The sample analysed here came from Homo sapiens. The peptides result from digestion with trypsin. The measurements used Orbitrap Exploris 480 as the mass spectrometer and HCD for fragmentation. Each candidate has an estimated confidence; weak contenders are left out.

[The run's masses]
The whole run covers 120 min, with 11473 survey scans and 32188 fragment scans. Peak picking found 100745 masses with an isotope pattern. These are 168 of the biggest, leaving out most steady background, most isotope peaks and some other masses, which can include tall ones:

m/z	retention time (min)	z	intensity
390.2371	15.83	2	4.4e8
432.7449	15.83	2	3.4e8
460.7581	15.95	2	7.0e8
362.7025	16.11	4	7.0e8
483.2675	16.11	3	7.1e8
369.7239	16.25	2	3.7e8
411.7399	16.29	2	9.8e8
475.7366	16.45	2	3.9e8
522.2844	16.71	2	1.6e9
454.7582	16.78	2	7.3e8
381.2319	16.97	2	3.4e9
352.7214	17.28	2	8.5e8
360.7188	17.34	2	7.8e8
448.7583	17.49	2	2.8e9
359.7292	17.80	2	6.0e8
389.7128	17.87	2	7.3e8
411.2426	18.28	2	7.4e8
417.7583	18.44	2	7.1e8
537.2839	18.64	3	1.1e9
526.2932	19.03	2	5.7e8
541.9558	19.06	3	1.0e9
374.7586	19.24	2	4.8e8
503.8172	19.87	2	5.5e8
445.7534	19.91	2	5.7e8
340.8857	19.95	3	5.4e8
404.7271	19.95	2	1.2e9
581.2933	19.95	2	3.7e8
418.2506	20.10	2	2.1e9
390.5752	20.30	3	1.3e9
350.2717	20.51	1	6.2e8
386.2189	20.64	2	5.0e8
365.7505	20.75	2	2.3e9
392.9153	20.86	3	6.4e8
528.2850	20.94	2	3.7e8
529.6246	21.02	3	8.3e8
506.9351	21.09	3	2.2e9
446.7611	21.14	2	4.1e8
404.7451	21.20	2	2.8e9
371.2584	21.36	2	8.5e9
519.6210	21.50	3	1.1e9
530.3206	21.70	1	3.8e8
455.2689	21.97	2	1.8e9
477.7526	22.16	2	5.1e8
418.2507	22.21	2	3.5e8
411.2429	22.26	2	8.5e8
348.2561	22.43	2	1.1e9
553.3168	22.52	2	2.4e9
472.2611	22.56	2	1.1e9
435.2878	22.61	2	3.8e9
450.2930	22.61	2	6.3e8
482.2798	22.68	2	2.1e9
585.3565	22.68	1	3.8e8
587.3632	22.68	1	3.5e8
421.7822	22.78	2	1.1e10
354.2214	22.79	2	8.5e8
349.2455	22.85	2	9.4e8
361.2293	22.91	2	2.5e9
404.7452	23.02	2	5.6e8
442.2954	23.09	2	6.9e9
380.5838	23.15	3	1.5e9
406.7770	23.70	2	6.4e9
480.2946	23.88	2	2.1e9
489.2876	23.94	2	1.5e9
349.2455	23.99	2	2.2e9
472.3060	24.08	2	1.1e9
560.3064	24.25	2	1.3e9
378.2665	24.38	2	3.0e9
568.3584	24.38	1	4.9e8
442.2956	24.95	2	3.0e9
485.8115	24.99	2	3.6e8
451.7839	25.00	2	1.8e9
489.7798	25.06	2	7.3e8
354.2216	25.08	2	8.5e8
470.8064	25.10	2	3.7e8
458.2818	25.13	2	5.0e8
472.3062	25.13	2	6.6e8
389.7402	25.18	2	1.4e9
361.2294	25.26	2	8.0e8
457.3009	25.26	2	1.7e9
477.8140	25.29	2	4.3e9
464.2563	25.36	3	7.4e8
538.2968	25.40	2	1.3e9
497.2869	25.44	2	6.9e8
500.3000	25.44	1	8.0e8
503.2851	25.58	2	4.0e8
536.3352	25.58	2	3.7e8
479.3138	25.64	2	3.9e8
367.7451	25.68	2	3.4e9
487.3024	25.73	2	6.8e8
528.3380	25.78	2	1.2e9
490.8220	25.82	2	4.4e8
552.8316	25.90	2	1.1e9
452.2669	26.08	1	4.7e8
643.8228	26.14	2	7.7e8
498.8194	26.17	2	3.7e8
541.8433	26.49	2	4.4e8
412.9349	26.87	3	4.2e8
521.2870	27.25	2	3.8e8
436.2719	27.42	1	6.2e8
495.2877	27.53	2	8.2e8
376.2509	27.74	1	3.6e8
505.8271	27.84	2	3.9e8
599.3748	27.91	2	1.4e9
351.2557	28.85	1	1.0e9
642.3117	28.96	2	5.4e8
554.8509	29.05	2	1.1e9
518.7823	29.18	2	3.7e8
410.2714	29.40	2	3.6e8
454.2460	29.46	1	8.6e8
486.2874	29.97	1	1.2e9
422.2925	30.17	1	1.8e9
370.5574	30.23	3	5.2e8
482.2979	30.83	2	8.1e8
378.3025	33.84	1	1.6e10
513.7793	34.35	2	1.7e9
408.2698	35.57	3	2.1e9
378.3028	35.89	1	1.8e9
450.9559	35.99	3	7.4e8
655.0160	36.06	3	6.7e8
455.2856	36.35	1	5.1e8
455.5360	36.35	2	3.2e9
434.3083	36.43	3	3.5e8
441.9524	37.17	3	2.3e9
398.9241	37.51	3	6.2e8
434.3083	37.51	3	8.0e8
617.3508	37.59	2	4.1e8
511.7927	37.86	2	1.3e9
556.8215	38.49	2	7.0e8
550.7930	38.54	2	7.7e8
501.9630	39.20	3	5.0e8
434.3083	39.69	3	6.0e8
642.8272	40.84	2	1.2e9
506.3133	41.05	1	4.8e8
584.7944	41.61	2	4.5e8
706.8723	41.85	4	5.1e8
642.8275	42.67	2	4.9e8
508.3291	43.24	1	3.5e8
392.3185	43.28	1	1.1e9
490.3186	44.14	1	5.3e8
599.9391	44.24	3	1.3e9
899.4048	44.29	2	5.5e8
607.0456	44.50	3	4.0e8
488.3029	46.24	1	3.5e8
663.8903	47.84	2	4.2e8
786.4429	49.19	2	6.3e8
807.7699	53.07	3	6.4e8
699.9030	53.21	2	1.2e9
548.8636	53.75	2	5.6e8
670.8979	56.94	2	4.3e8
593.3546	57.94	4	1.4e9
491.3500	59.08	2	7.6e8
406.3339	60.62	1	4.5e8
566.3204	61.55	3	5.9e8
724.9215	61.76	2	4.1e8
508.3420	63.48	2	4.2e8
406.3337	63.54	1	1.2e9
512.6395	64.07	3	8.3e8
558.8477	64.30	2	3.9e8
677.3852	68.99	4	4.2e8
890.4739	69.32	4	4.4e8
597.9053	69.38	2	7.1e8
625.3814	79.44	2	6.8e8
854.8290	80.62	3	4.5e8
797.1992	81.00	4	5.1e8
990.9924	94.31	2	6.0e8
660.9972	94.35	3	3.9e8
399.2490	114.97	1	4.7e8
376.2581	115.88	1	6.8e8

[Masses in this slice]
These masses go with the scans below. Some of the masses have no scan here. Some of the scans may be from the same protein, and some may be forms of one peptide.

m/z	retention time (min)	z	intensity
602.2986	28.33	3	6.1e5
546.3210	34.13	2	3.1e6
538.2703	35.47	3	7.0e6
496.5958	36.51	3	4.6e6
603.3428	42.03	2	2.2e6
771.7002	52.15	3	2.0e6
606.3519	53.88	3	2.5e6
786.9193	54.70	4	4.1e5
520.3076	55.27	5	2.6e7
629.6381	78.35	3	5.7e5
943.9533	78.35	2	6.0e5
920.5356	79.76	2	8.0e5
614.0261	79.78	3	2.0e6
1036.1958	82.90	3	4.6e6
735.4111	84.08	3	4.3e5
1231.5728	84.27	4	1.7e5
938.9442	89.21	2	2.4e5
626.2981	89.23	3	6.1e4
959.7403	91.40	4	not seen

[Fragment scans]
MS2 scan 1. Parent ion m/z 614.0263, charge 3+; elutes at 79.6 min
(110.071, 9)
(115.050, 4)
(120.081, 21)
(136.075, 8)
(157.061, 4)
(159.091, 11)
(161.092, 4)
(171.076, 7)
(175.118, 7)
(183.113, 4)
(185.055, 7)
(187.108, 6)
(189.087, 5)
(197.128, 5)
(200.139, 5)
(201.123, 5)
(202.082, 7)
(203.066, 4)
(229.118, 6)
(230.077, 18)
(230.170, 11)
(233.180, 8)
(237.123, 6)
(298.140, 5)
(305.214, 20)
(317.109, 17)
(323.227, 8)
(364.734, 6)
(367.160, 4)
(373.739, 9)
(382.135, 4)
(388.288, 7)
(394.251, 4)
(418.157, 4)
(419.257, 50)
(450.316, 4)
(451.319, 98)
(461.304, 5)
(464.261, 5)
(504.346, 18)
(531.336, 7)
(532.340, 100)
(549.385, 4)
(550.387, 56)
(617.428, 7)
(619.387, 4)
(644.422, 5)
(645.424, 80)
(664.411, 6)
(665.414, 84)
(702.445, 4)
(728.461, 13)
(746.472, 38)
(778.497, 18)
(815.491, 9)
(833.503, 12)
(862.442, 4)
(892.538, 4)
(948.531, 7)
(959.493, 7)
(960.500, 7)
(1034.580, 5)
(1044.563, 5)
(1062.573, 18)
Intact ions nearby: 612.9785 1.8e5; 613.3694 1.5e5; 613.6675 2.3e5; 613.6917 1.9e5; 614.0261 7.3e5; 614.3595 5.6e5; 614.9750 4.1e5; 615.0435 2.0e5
Potential peptides:
  (tmtpro)-NILTSN(deam)NIDVK(tmtpro), 95%
From: Apolipoprotein D (APOD, P05090)
Assigned peaks: 161.09 [TS-CO internal], 171.08 [TS-H2O internal], 185.06 [SN(deam)-H2O internal], 189.09 [TS internal], 201.12 [ID-CO internal], 202.08 [N(deam)N-CO internal], 203.07 [SN(deam) internal], 229.12 [ID internal], 230.08 [N(deam)N internal], 305.21 [whole tag], 317.11 [SN(deam)N internal], 418.16 [TSN(deam)N internal], 419.26 [b1], 451.32 [y1], 504.35 [a2], 532.34 [b2], 550.39 [y2], 617.43 [a3], 645.42 [b3], 665.41 [y3], 728.46 [b4-H2O], 746.47 [b4], 778.50 [y4], 815.49 [b5-H2O], 833.50 [b5], 892.54 [y5], 948.53 [b6], 1034.58 [a7], 1044.56 [b7-H2O], 1062.57 [b7]

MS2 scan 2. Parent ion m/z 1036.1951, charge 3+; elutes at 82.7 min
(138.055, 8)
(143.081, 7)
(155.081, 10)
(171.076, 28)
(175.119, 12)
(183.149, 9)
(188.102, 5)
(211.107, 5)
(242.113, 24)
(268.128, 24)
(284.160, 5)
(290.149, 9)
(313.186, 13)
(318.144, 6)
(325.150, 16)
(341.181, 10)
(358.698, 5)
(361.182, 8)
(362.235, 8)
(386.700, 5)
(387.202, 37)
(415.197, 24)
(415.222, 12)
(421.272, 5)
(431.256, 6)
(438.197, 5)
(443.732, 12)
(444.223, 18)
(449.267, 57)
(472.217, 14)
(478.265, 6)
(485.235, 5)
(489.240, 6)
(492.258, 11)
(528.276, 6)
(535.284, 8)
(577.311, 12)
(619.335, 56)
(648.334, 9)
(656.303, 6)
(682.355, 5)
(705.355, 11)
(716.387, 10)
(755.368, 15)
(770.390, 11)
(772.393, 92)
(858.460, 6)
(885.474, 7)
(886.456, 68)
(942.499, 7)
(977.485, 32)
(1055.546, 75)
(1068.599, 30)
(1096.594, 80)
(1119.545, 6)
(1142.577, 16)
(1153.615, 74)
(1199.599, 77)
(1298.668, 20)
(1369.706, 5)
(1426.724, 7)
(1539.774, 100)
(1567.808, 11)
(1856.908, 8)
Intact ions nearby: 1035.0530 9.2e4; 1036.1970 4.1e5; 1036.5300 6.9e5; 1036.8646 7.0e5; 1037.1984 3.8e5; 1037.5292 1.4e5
Potential peptides:
  (tmtpro)-GSP(ox)GPP(ox)GPIGPP(ox)GFP(ox)GAVGSP(ox)GLP(ox)GLQGER, 70%
From: Collagen alpha-1(XVI) chain (COL16A1, Q07092), if the peptide is right
Assigned peaks: 143.08 [P(ox)G-CO internal], 155.08 [GP internal], 171.08 [P(ox)G internal], 175.12 [y1], 211.11 [PP(ox) internal], 242.11 [P(ox)GA internal], 268.13 [P(ox)GP internal], 284.16 [P(ox)GL internal], 318.14 [P(ox)GF internal], 325.15 [GPP(ox)G internal], 341.18 [P(ox)GAV internal], 361.18 [y3], 362.24 [b1], 386.70 [y7^2], 415.20 [PP(ox)GF internal], 421.27 [a2], 431.26 [b2-H2O], 438.20 [P(ox)GPP(ox)G internal], 449.27 [b2], 472.22 [y4-NH3], 478.27 [PP(ox)GPI internal], 485.24 [P(ox)GAVGS internal], 489.24 [y4], 528.28 [y10^2], 535.28 [PP(ox)GPIG internal], 619.34 [b4], 705.36 [y15-NH3^2], 716.39 [b5], 755.37 [y7-NH3], 770.39 [y16^2], 772.39 [y7], 858.46 [a7], 885.47 [y8], 886.46 [b7], 942.50 [y9], 977.49 [y20^2], 1055.55 [y10], 1068.60 [a9], 1096.59 [b9], 1142.58 [y11], 1153.62 [b10], 1199.60 [y12], 1298.67 [y13], 1369.71 [y14], 1426.72 [y15], 1539.77 [y16], 1567.81 [b14], 1856.91 [y19]

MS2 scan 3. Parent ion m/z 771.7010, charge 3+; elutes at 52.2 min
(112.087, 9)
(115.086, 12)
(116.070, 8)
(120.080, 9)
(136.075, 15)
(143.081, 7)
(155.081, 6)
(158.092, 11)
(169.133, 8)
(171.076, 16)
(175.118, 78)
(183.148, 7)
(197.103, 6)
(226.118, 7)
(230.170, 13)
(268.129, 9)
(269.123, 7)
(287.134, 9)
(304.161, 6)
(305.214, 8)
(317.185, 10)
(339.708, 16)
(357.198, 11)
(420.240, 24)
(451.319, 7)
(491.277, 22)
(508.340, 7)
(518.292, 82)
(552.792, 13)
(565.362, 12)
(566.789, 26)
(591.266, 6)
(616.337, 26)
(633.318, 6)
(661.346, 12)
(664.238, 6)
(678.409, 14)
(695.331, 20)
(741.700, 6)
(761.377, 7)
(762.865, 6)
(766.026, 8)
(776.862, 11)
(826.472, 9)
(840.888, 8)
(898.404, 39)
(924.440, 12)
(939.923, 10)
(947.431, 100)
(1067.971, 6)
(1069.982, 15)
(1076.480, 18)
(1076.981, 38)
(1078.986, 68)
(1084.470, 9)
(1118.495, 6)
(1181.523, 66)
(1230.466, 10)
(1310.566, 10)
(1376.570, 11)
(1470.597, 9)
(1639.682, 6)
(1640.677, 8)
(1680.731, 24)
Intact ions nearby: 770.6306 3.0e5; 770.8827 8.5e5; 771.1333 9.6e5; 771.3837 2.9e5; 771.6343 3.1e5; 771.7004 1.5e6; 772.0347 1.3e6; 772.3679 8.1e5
Potential peptides:
  (tmtpro)-DGRPLC(cam)EPC(cam)YQDTLER, 99%
From: Filamin-binding LIM protein 1 (FBLIM1, Q8WUP2)
Assigned peaks: 112.09 [R-NH3 immonium], 136.08 [Y immonium], 158.09 [y1-NH3], 175.12 [y1], 287.13 [y2-NH3], 304.16 [y2], 305.21 [whole tag], 317.19 [b3^2], 357.20 [b4-NH3^2], 420.24 [b1], 518.29 [y4], 566.79 [b7^2], 591.27 [y9^2], 616.34 [b3-NH3], 633.32 [y5], 664.24 [PC(cam)YQD internal], 695.33 [b9^2], 761.38 [y6], 766.03 [p-NH3^3], 776.86 [b10^2], 826.47 [b5-NH3], 840.89 [b11^2], 898.40 [b12^2], 924.44 [y7], 939.92 [b13-H2O^2], 947.43 [y15^2], 1069.98 [b15^2], 1084.47 [y8], 1181.52 [y9], 1310.57 [y10], 1470.60 [y11], 1680.73 [y13]

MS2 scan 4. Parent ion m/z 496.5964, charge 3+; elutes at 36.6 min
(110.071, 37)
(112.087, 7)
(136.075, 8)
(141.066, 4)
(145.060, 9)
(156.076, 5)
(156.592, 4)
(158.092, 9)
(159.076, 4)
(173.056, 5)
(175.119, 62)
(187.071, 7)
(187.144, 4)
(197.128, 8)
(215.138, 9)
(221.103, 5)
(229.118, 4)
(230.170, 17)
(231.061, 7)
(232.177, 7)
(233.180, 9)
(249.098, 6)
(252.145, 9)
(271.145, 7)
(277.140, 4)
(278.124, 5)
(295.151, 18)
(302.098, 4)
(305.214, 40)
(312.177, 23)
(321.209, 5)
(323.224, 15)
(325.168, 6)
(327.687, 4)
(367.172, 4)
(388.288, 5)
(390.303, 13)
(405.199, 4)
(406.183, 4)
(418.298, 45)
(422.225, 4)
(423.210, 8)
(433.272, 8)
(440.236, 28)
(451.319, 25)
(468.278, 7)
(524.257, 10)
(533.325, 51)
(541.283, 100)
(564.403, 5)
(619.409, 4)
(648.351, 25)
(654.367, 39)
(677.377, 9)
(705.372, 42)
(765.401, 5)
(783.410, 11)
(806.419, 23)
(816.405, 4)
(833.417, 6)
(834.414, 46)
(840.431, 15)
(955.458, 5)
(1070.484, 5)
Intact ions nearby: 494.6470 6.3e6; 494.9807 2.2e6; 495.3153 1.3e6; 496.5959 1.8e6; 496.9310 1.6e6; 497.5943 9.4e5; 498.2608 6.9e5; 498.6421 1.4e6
Potential peptides:
  (tmtpro)-LN(deam)N(deam)GEITQHR, 99%
From: C4b-binding protein alpha chain (C4BPA, P04003)
Assigned peaks: 110.07 [H immonium], 112.09 [R-NH3 immonium], 145.06 [N(deam)G-CO internal], 156.59 [y2^2], 158.09 [y1-NH3], 159.08 [GE-CO internal], 173.06 [N(deam)G internal], 175.12 [y1], 187.07 [GE internal], 187.14 [IT-CO internal], 197.13 [IT-H2O internal], 215.14 [IT internal], 231.06 [N(deam)N(deam) internal], 271.15 [y4^2], 295.15 [y2-NH3], 302.10 [N(deam)GE internal], 305.21 [whole tag], 312.18 [y2], 327.69 [y5^2], 367.17 [TQH internal], 390.30 [a1], 418.30 [b1], 422.23 [y3-H2O], 423.21 [y3-NH3], 440.24 [y3], 524.26 [y4-NH3], 533.33 [b2], 541.28 [y4], 648.35 [b3], 654.37 [y5], 677.38 [a4], 705.37 [b4], 765.40 [y6-H2O], 783.41 [y6], 806.42 [a5], 816.41 [b5-H2O], 834.41 [b5], 840.43 [y7], 955.46 [y8], 1070.48 [y9]

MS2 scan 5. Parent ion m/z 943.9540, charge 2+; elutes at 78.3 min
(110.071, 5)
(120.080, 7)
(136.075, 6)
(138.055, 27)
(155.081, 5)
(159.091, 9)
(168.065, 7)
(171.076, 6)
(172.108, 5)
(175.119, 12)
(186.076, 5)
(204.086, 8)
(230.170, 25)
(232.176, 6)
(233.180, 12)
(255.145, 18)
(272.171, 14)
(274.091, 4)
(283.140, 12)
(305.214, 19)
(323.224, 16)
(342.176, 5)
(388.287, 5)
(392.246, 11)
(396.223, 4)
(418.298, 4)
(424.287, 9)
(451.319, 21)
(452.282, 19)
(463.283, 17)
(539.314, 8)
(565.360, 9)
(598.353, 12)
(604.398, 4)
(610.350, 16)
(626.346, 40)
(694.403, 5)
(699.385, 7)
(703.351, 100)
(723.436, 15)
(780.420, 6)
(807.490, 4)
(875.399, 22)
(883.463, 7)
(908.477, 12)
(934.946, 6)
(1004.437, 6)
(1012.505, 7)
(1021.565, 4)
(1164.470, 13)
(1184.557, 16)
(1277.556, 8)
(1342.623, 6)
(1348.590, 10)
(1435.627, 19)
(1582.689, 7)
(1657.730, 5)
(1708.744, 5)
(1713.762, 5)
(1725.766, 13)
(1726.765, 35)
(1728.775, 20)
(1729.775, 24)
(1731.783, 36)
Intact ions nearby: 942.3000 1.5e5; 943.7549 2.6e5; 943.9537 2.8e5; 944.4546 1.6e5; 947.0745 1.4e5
Potential peptides:
  (tmtpro)-FSAIC(cam)Q(deam)GDGTWSPR, 99%
From: C4b-binding protein alpha chain (C4BPA, P04003)
Assigned peaks: 120.08 [F immonium], 159.09 [W immonium], 175.12 [y1], 255.15 [y2-NH3], 272.17 [y2], 305.21 [whole tag], 342.18 [y3-NH3], 424.29 [a1], 452.28 [b1], 539.31 [b2], 610.35 [b3], 703.35 [y6], 723.44 [b4], 875.40 [y8], 883.46 [b5], 934.95 [p-H2O^2], 1004.44 [y9], 1012.51 [b6], 1164.47 [y10], 1184.56 [b8], 1277.56 [y11], 1342.62 [b10], 1348.59 [y12], 1435.63 [y13]

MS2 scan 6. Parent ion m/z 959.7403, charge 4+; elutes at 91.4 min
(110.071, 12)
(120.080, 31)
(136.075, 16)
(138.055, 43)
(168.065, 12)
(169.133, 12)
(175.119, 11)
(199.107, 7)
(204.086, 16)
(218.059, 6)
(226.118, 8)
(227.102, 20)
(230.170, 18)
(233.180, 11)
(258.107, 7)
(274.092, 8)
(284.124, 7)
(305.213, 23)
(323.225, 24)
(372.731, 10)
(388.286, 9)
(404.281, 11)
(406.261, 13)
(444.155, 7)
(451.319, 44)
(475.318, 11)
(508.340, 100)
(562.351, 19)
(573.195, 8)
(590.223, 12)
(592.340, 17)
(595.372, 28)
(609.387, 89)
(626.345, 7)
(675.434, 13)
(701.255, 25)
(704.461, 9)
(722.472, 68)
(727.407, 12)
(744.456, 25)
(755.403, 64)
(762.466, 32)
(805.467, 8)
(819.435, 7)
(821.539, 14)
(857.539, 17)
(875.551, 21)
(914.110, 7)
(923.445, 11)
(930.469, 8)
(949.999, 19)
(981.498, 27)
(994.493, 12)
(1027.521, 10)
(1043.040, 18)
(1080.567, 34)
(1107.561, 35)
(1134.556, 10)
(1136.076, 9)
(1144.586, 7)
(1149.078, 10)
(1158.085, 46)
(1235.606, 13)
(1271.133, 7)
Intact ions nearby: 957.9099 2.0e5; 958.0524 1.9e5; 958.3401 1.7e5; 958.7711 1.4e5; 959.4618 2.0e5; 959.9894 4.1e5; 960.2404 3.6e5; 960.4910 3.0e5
Potential peptides:
  (tmtpro)-TWYPEVPK(tmtpro)C(cam)EWETPEGC(cam)EQVLTGK(tmtpro), 99%
From: C4b-binding protein alpha chain (C4BPA, P04003)
Assigned peaks: 136.08 [Y immonium], 199.11 [TP internal], 218.06 [GC(cam) internal], 227.10 [PE internal], 258.11 [EQ internal], 284.12 [PEG internal], 305.21 [whole tag], 406.26 [b1], 444.16 [PEGC(cam) internal], 451.32 [y1], 508.34 [y2], 573.20 [PEGC(cam)E internal], 592.34 [b2], 609.39 [y3], 701.26 [PEGC(cam)EQ internal], 704.46 [y4-H2O], 722.47 [y4], 727.41 [a3], 755.40 [b3], 805.47 [b8^2], 819.44 [PK(tmtpro)C(cam)E internal], 821.54 [y5], 950.00 [b10^2], 981.50 [b5], 1043.04 [b11^2], 1080.57 [b6], 1107.56 [b12^2], 1134.56 [PK(tmtpro)C(cam)EWE internal], 1149.08 [b13-H2O^2], 1158.09 [b13^2], 1271.13 [b15^2]

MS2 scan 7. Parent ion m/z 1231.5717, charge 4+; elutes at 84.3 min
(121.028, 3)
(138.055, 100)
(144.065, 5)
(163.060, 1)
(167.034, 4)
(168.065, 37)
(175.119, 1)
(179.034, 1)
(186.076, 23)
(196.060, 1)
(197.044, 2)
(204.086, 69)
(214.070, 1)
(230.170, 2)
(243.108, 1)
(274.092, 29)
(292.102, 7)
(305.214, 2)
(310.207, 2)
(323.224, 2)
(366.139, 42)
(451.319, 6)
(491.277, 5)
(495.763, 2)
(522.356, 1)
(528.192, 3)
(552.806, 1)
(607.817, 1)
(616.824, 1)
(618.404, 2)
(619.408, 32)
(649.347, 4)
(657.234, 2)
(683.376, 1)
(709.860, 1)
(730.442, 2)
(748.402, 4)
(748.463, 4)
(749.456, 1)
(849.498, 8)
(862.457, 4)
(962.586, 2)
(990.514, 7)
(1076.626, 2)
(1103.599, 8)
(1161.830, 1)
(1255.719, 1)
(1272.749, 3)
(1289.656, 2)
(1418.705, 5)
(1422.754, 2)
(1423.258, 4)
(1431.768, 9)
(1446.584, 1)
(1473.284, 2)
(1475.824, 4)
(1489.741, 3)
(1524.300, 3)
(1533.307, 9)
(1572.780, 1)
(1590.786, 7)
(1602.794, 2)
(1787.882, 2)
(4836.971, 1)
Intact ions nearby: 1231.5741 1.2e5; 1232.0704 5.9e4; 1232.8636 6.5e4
Potential peptides:
  (tmtpro)-ADGTVNQIEGEATPVNLTEPAK(tmtpro), glycosylated (about 2061 Da of glycan, composition uncertain), 90%
From: Apolipoprotein D (APOD, P05090)
Assigned peaks: 138.06 [ox HexNAc fragment], 144.07 [ox HexNAc fragment], 168.07 [ox HexNAc-2H2O], 186.08 [ox HexNAc-H2O], 204.09 [ox HexNAc], 243.11 [NQ internal], 305.21 [whole tag], 310.21 [y3^2], 366.14 [ox HexHexNAc], 451.32 [y1], 491.28 [b2], 522.36 [y2], 528.19 [ox Hex2HexNAc], 619.41 [y3], 649.35 [b4], 730.44 [y4-H2O], 849.50 [y5], 862.46 [b6], 962.59 [y6], 990.51 [b7], 1076.63 [y7], 1103.60 [b8], 1255.72 [y9-NH3], 1272.75 [y9], 1289.66 [b10], 1418.71 [b11], 1431.77 [Y0^2], 1489.74 [b12], 1533.31 [Y1^2], 1572.78 [b13-H2O], 1590.79 [b13]

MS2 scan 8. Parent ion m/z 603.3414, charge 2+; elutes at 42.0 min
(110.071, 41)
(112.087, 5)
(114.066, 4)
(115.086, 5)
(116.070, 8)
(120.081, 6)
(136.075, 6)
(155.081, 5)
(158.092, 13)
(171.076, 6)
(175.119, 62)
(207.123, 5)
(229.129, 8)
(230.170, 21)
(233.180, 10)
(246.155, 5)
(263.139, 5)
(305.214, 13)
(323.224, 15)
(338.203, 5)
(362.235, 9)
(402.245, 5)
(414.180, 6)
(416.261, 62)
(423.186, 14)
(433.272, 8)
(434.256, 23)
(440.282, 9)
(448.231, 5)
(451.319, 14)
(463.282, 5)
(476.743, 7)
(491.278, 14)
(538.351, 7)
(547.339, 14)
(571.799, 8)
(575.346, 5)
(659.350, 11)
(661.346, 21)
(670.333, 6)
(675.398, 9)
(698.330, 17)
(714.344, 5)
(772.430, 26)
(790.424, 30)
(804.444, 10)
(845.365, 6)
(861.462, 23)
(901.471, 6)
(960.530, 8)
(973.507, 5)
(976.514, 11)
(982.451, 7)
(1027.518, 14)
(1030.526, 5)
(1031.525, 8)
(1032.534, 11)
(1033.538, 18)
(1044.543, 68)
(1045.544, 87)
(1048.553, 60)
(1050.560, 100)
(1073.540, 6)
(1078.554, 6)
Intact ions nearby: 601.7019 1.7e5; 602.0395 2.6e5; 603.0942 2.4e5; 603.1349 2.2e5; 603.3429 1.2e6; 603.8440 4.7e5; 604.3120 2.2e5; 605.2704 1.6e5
Potential peptides:
  (tmtpro)-EIQDAVAR, 99%
From: Antigen peptide transporter 2 (TAP2, Q03519)
Assigned peaks: 112.09 [R-NH3 immonium], 158.09 [y1-NH3], 175.12 [y1], 229.13 [y2-NH3], 246.16 [y2], 305.21 [whole tag], 416.26 [y4], 434.26 [b1], 547.34 [b2], 659.35 [y6], 675.40 [b3], 772.43 [y7], 790.42 [b4], 861.46 [b5], 960.53 [b6]

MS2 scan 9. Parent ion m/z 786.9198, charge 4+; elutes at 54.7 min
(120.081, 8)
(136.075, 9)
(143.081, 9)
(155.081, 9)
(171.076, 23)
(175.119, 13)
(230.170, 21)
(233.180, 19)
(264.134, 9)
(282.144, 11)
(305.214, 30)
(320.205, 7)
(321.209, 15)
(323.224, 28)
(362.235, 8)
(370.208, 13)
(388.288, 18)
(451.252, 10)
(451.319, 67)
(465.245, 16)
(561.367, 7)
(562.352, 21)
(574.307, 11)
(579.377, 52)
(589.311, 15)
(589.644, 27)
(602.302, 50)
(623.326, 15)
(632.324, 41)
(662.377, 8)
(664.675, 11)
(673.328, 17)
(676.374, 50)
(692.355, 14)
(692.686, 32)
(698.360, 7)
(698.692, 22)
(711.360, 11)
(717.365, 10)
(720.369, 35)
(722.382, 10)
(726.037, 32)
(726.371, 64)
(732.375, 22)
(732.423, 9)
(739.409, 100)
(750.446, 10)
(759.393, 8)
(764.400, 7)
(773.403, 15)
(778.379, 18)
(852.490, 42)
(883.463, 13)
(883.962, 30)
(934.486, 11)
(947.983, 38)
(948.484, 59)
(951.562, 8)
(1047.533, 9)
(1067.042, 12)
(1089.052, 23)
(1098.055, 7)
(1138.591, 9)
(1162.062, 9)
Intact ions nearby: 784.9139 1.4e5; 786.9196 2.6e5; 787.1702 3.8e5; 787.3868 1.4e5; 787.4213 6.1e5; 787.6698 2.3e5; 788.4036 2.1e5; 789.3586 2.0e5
Potential peptides:
  (tmtpro)-C(cam)HPGYK(tmtpro)PTTDEPTTVIC(cam)QK(tmtpro), 99%
From: C4b-binding protein alpha chain (C4BPA, P04003)
Assigned peaks: 136.08 [Y immonium], 155.08 [PG internal], 305.21 [whole tag], 370.21 [y3^2], 451.25 [b6^3], 451.32 [y1], 465.25 [b1], 561.37 [y2-H2O], 562.35 [y2-NH3], 574.31 [a2], 579.38 [y2], 589.31 [b10^3], 589.64 [b10^3 M+1], 602.30 [b2], 632.32 [b11^3], 664.68 [b12^3], 676.37 [b6^2], 698.36 [b13^3], 722.38 [y3-NH3], 739.41 [y3], 750.45 [PGYK(tmtpro) internal], 852.49 [y4], 883.46 [b10^2], 947.98 [b11^2], 948.48 [b11^2 M+1], 951.56 [y5], 1089.05 [b14-NH3^2]

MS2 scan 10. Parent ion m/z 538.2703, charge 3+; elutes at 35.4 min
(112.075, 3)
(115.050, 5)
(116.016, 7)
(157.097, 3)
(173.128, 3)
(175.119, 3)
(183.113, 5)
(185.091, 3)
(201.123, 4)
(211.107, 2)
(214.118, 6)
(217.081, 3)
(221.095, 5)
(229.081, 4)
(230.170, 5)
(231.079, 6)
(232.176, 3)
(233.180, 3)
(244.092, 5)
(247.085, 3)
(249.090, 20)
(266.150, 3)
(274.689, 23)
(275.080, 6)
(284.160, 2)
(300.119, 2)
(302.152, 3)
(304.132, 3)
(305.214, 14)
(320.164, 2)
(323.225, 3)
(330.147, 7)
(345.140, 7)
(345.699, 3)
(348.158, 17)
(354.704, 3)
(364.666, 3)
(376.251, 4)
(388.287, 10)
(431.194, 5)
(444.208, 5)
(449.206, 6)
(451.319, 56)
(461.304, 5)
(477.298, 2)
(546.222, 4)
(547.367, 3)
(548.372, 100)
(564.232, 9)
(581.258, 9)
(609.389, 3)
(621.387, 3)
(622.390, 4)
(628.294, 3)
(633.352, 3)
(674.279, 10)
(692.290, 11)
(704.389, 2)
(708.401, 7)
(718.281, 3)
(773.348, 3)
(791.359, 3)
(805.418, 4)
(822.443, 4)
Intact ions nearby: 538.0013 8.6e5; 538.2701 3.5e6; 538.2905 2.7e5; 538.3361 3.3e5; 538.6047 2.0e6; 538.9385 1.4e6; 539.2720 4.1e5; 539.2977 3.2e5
Potential peptides:
  M(ox)TVTDQVNC(cam)PK(tmtpro), 99%
From: Apolipoprotein D (APOD, P05090)
Assigned peaks: 173.13 [TV-CO internal], 183.11 [TV-H2O internal], 185.09 [b2-CH4SO], 201.12 [TV internal], 214.12 [VN internal], 217.08 [TD internal], 221.10 [a2], 231.08 [b2-H2O], 244.09 [DQ internal], 247.09 [NC(cam)-CO internal], 249.09 [b2], 274.69 [y2^2], 275.08 [NC(cam) internal], 284.16 [b3-CH4SO], 305.21 [whole tag], 320.16 [a3], 330.15 [b3-H2O], 345.14 [TDQ internal], 348.16 [b3], 354.70 [y3^2], 431.19 [b4-H2O], 444.21 [VTDQ internal], 449.21 [b4], 451.32 [y1], 546.22 [b5-H2O], 548.37 [y2], 564.23 [b5], 628.29 [b6-CH4SO], 674.28 [b6-H2O], 692.29 [b6], 708.40 [y3], 773.35 [b7-H2O], 791.36 [b7], 805.42 [y4-NH3], 822.44 [y4]

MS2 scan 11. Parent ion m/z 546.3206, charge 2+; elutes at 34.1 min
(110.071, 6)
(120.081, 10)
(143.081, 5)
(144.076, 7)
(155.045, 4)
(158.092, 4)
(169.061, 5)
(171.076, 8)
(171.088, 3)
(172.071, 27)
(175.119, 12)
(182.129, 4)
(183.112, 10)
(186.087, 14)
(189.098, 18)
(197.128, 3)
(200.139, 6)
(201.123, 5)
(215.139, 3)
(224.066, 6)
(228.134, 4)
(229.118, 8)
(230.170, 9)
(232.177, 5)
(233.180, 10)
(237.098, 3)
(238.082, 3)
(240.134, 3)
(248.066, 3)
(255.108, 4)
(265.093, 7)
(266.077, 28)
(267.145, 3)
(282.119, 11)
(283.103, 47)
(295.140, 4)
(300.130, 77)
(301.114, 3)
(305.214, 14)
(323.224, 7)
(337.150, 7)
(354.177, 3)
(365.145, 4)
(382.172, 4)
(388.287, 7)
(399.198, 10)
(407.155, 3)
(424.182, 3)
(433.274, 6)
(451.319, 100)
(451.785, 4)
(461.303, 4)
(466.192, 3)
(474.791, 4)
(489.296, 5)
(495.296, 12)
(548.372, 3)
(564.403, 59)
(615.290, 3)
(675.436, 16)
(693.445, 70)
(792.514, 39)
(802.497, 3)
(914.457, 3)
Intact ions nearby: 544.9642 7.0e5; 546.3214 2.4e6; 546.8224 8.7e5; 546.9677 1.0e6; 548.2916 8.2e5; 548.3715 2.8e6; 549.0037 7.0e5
Potential peptides:
  NGQVEIK(tmtpro), 99%
From: C4b-binding protein alpha chain (C4BPA, P04003)
Assigned peaks: 144.08 [a2], 155.05 [b2-NH3], 158.09 [GQ-CO internal], 172.07 [b2], 186.09 [GQ internal], 200.14 [QV-CO internal], 201.12 [VE-CO internal], 228.13 [QV internal], 229.12 [VE internal], 282.12 [b3-H2O], 283.10 [b3-NH3], 300.13 [b3], 305.21 [whole tag], 382.17 [b4-NH3], 399.20 [b4], 451.32 [y1], 451.79 [y5-H2O^2], 489.30 [y6^2], 564.40 [y2], 675.44 [y3-H2O], 693.45 [y3], 792.51 [y4]

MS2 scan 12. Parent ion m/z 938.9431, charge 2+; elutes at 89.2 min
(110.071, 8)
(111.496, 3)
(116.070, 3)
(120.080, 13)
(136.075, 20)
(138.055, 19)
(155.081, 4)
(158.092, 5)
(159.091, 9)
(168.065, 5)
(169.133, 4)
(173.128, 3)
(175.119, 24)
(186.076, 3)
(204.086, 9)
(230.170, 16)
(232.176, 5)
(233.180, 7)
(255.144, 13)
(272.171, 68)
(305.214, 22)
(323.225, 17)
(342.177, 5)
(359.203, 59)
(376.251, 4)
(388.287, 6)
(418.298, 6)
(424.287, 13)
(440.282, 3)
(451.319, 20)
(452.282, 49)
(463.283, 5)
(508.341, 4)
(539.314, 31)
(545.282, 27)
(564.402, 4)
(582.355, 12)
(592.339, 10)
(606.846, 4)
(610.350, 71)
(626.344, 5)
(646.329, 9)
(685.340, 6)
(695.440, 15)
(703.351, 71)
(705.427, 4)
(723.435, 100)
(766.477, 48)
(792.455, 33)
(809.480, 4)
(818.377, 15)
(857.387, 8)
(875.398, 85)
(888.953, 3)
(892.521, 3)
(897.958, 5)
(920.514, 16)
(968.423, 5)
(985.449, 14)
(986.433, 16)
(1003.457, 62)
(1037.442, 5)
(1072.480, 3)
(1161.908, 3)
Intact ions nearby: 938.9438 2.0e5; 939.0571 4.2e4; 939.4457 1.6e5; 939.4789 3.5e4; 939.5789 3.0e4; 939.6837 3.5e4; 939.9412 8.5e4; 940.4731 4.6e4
Against scan 5, this peptide measures about 10.02 Da lighter. Shared peaks include that scan's b1, b2, b3, b4, y1, y2, y6 and y8.
Potential peptides:
  (tmtpro)-FSAIC(triox)QGDGTWSPR, 90%
From: C4b-binding protein alpha chain (C4BPA, P04003)
Assigned peaks: 120.08 [F immonium], 158.09 [y1-NH3], 159.09 [W immonium], 175.12 [y1], 255.14 [y2-NH3], 272.17 [y2], 305.21 [whole tag], 342.18 [y3-NH3], 359.20 [y3], 424.29 [a1], 452.28 [b1], 539.31 [b2], 545.28 [y4], 582.36 [a3], 592.34 [b3-H2O], 610.35 [b3], 646.33 [y5], 685.34 [y6-H2O], 695.44 [a4], 703.35 [y6], 705.43 [b4-H2O], 723.44 [b4], 818.38 [y7], 857.39 [y8-H2O], 875.40 [y8], 986.43 [y9-NH3], 1003.46 [y9]

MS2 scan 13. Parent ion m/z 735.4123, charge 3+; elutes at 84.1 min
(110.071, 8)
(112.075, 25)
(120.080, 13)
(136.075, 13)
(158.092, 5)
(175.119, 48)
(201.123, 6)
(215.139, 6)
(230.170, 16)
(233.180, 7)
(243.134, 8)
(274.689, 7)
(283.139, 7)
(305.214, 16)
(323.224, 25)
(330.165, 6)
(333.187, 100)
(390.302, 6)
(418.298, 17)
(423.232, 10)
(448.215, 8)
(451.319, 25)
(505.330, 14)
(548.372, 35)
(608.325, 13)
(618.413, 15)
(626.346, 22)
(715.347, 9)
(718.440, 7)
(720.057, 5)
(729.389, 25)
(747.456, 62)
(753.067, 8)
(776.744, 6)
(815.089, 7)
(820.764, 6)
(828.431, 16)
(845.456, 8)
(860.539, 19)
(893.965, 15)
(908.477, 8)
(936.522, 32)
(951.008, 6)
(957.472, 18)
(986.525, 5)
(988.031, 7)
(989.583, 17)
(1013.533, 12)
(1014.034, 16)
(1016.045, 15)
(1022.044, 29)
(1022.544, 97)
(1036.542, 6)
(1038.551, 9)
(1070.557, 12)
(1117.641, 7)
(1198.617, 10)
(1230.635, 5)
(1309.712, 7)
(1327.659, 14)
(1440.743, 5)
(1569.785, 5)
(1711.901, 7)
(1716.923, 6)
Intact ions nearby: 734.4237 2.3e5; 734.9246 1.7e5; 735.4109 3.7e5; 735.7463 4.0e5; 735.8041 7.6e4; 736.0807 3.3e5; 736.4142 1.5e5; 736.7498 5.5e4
Potential peptides:
  (tmtpro)-LSLEIEQLELQRDSAR, 99%
From: C4b-binding protein alpha chain (C4BPA, P04003)
Assigned peaks: 158.09 [y1-NH3], 175.12 [y1], 201.12 [SL internal], 215.14 [LE-CO internal], 243.13 [LE internal], 305.21 [whole tag], 330.17 [SLE internal], 333.19 [y3], 390.30 [a1], 418.30 [b1], 423.23 [y7^2], 448.22 [y4], 505.33 [b2], 608.33 [y10^2], 618.41 [b3], 715.35 [y6-NH3], 729.39 [y12^2], 747.46 [b4], 828.43 [y7-NH3], 845.46 [y7], 860.54 [b5], 893.97 [y15^2], 936.52 [b13^2], 957.47 [y8-NH3], 989.58 [b6], 1070.56 [y9-NH3], 1117.64 [b7], 1198.62 [y10-NH3], 1327.66 [y11-NH3], 1440.74 [y12-NH3], 1569.79 [y13-NH3]

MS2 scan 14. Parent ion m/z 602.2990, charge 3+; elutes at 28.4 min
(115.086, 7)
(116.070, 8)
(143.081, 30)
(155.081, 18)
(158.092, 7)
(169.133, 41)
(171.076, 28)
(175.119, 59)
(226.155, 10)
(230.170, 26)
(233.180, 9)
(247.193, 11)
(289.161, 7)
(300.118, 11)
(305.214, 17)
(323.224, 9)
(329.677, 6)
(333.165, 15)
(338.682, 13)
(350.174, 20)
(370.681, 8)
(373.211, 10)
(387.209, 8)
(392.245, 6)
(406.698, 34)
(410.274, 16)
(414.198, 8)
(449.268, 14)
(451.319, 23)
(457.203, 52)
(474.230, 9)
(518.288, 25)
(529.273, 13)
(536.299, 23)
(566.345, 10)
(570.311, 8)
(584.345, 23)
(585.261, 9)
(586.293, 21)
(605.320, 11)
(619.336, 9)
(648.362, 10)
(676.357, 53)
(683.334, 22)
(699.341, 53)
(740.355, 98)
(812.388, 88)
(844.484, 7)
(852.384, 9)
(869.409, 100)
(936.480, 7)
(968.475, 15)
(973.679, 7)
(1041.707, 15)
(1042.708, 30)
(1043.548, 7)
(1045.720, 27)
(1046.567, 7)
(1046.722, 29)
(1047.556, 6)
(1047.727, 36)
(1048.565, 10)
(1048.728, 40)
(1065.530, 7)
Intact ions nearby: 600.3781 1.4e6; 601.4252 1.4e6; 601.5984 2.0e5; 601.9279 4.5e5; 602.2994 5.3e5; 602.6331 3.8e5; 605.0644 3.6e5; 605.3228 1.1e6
Potential peptides:
  (tmtpro)-SGSM(ox)GPVGP(ox)P(ox)GPAGER, 90%
From: Collagen alpha-1(XVI) chain (COL16A1, Q07092)
Assigned peaks: 143.08 [GP(ox)-CO internal], 155.08 [GP internal], 158.09 [y1-NH3], 171.08 [GP(ox) internal], 175.12 [y1], 305.21 [whole tag], 350.17 [y7^2], 392.25 [b1], 406.70 [y8^2], 449.27 [b2], 518.29 [b3-H2O], 529.27 [y5], 536.30 [b3], 586.29 [y6], 619.34 [b4-CH4SO], 676.36 [b5-CH4SO], 683.33 [b4], 699.34 [y7], 740.36 [b5], 812.39 [y8], 852.38 [y9-NH3], 869.41 [y9], 936.48 [b7], 968.48 [y10], 1065.53 [y11]

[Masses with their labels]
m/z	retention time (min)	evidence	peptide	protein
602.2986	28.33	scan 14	(tmtpro)-SGSM(ox)GPVGP(ox)P(ox)GPAGER	COL16A1
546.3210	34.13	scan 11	NGQVEIK(tmtpro)	C4BPA
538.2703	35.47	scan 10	M(ox)TVTDQVNC(cam)PK(tmtpro)	APOD
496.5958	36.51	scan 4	(tmtpro)-LN(deam)N(deam)GEITQHR	C4BPA
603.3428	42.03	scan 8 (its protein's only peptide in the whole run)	(tmtpro)-EIQDAVAR	TAP2 (rests on one peptide)
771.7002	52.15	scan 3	(tmtpro)-DGRPLC(cam)EPC(cam)YQDTLER	FBLIM1
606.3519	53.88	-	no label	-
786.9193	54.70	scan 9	(tmtpro)-C(cam)HPGYK(tmtpro)PTTDEPTTVIC(cam)QK(tmtpro)	C4BPA
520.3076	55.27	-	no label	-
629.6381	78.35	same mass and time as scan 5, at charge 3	(tmtpro)-FSAIC(cam)Q(deam)GDGTWSPR	C4BPA
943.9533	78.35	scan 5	(tmtpro)-FSAIC(cam)Q(deam)GDGTWSPR	C4BPA
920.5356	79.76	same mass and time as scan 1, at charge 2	(tmtpro)-NILTSN(deam)NIDVK(tmtpro)	APOD
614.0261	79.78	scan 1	(tmtpro)-NILTSN(deam)NIDVK(tmtpro)	APOD
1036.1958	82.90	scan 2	(tmtpro)-GSP(ox)GPP(ox)GPIGPP(ox)GFP(ox)GAVGSP(ox)GLP(ox)GLQGER (uncertain)	COL16A1, if the peptide is right
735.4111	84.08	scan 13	(tmtpro)-LSLEIEQLELQRDSAR	C4BPA
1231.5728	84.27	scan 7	(tmtpro)-ADGTVNQIEGEATPVNLTEPAK(tmtpro), glycosylated (about 2061 Da of glycan, composition uncertain)	APOD
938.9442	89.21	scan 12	(tmtpro)-FSAIC(triox)QGDGTWSPR	C4BPA
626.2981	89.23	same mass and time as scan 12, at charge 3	(tmtpro)-FSAIC(triox)QGDGTWSPR	C4BPA
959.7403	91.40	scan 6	(tmtpro)-TWYPEVPK(tmtpro)C(cam)EWETPEGC(cam)EQVLTGK(tmtpro)	C4BPA

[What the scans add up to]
- Scans 1, 7 and 10: 3 peptides of Apolipoprotein D (APOD, P05090). These scans cover residues 83-104, 165-175 and 177-187 of its 189 residues.
- Scans 4, 5, 6, 9, 11, 12 and 13: 6 peptides of C4b-binding protein alpha chain (C4BPA, P04003). These scans cover residues 121-127, 332-350, 370-379, 405-418, 530-553 and 574-589 of its 597 residues.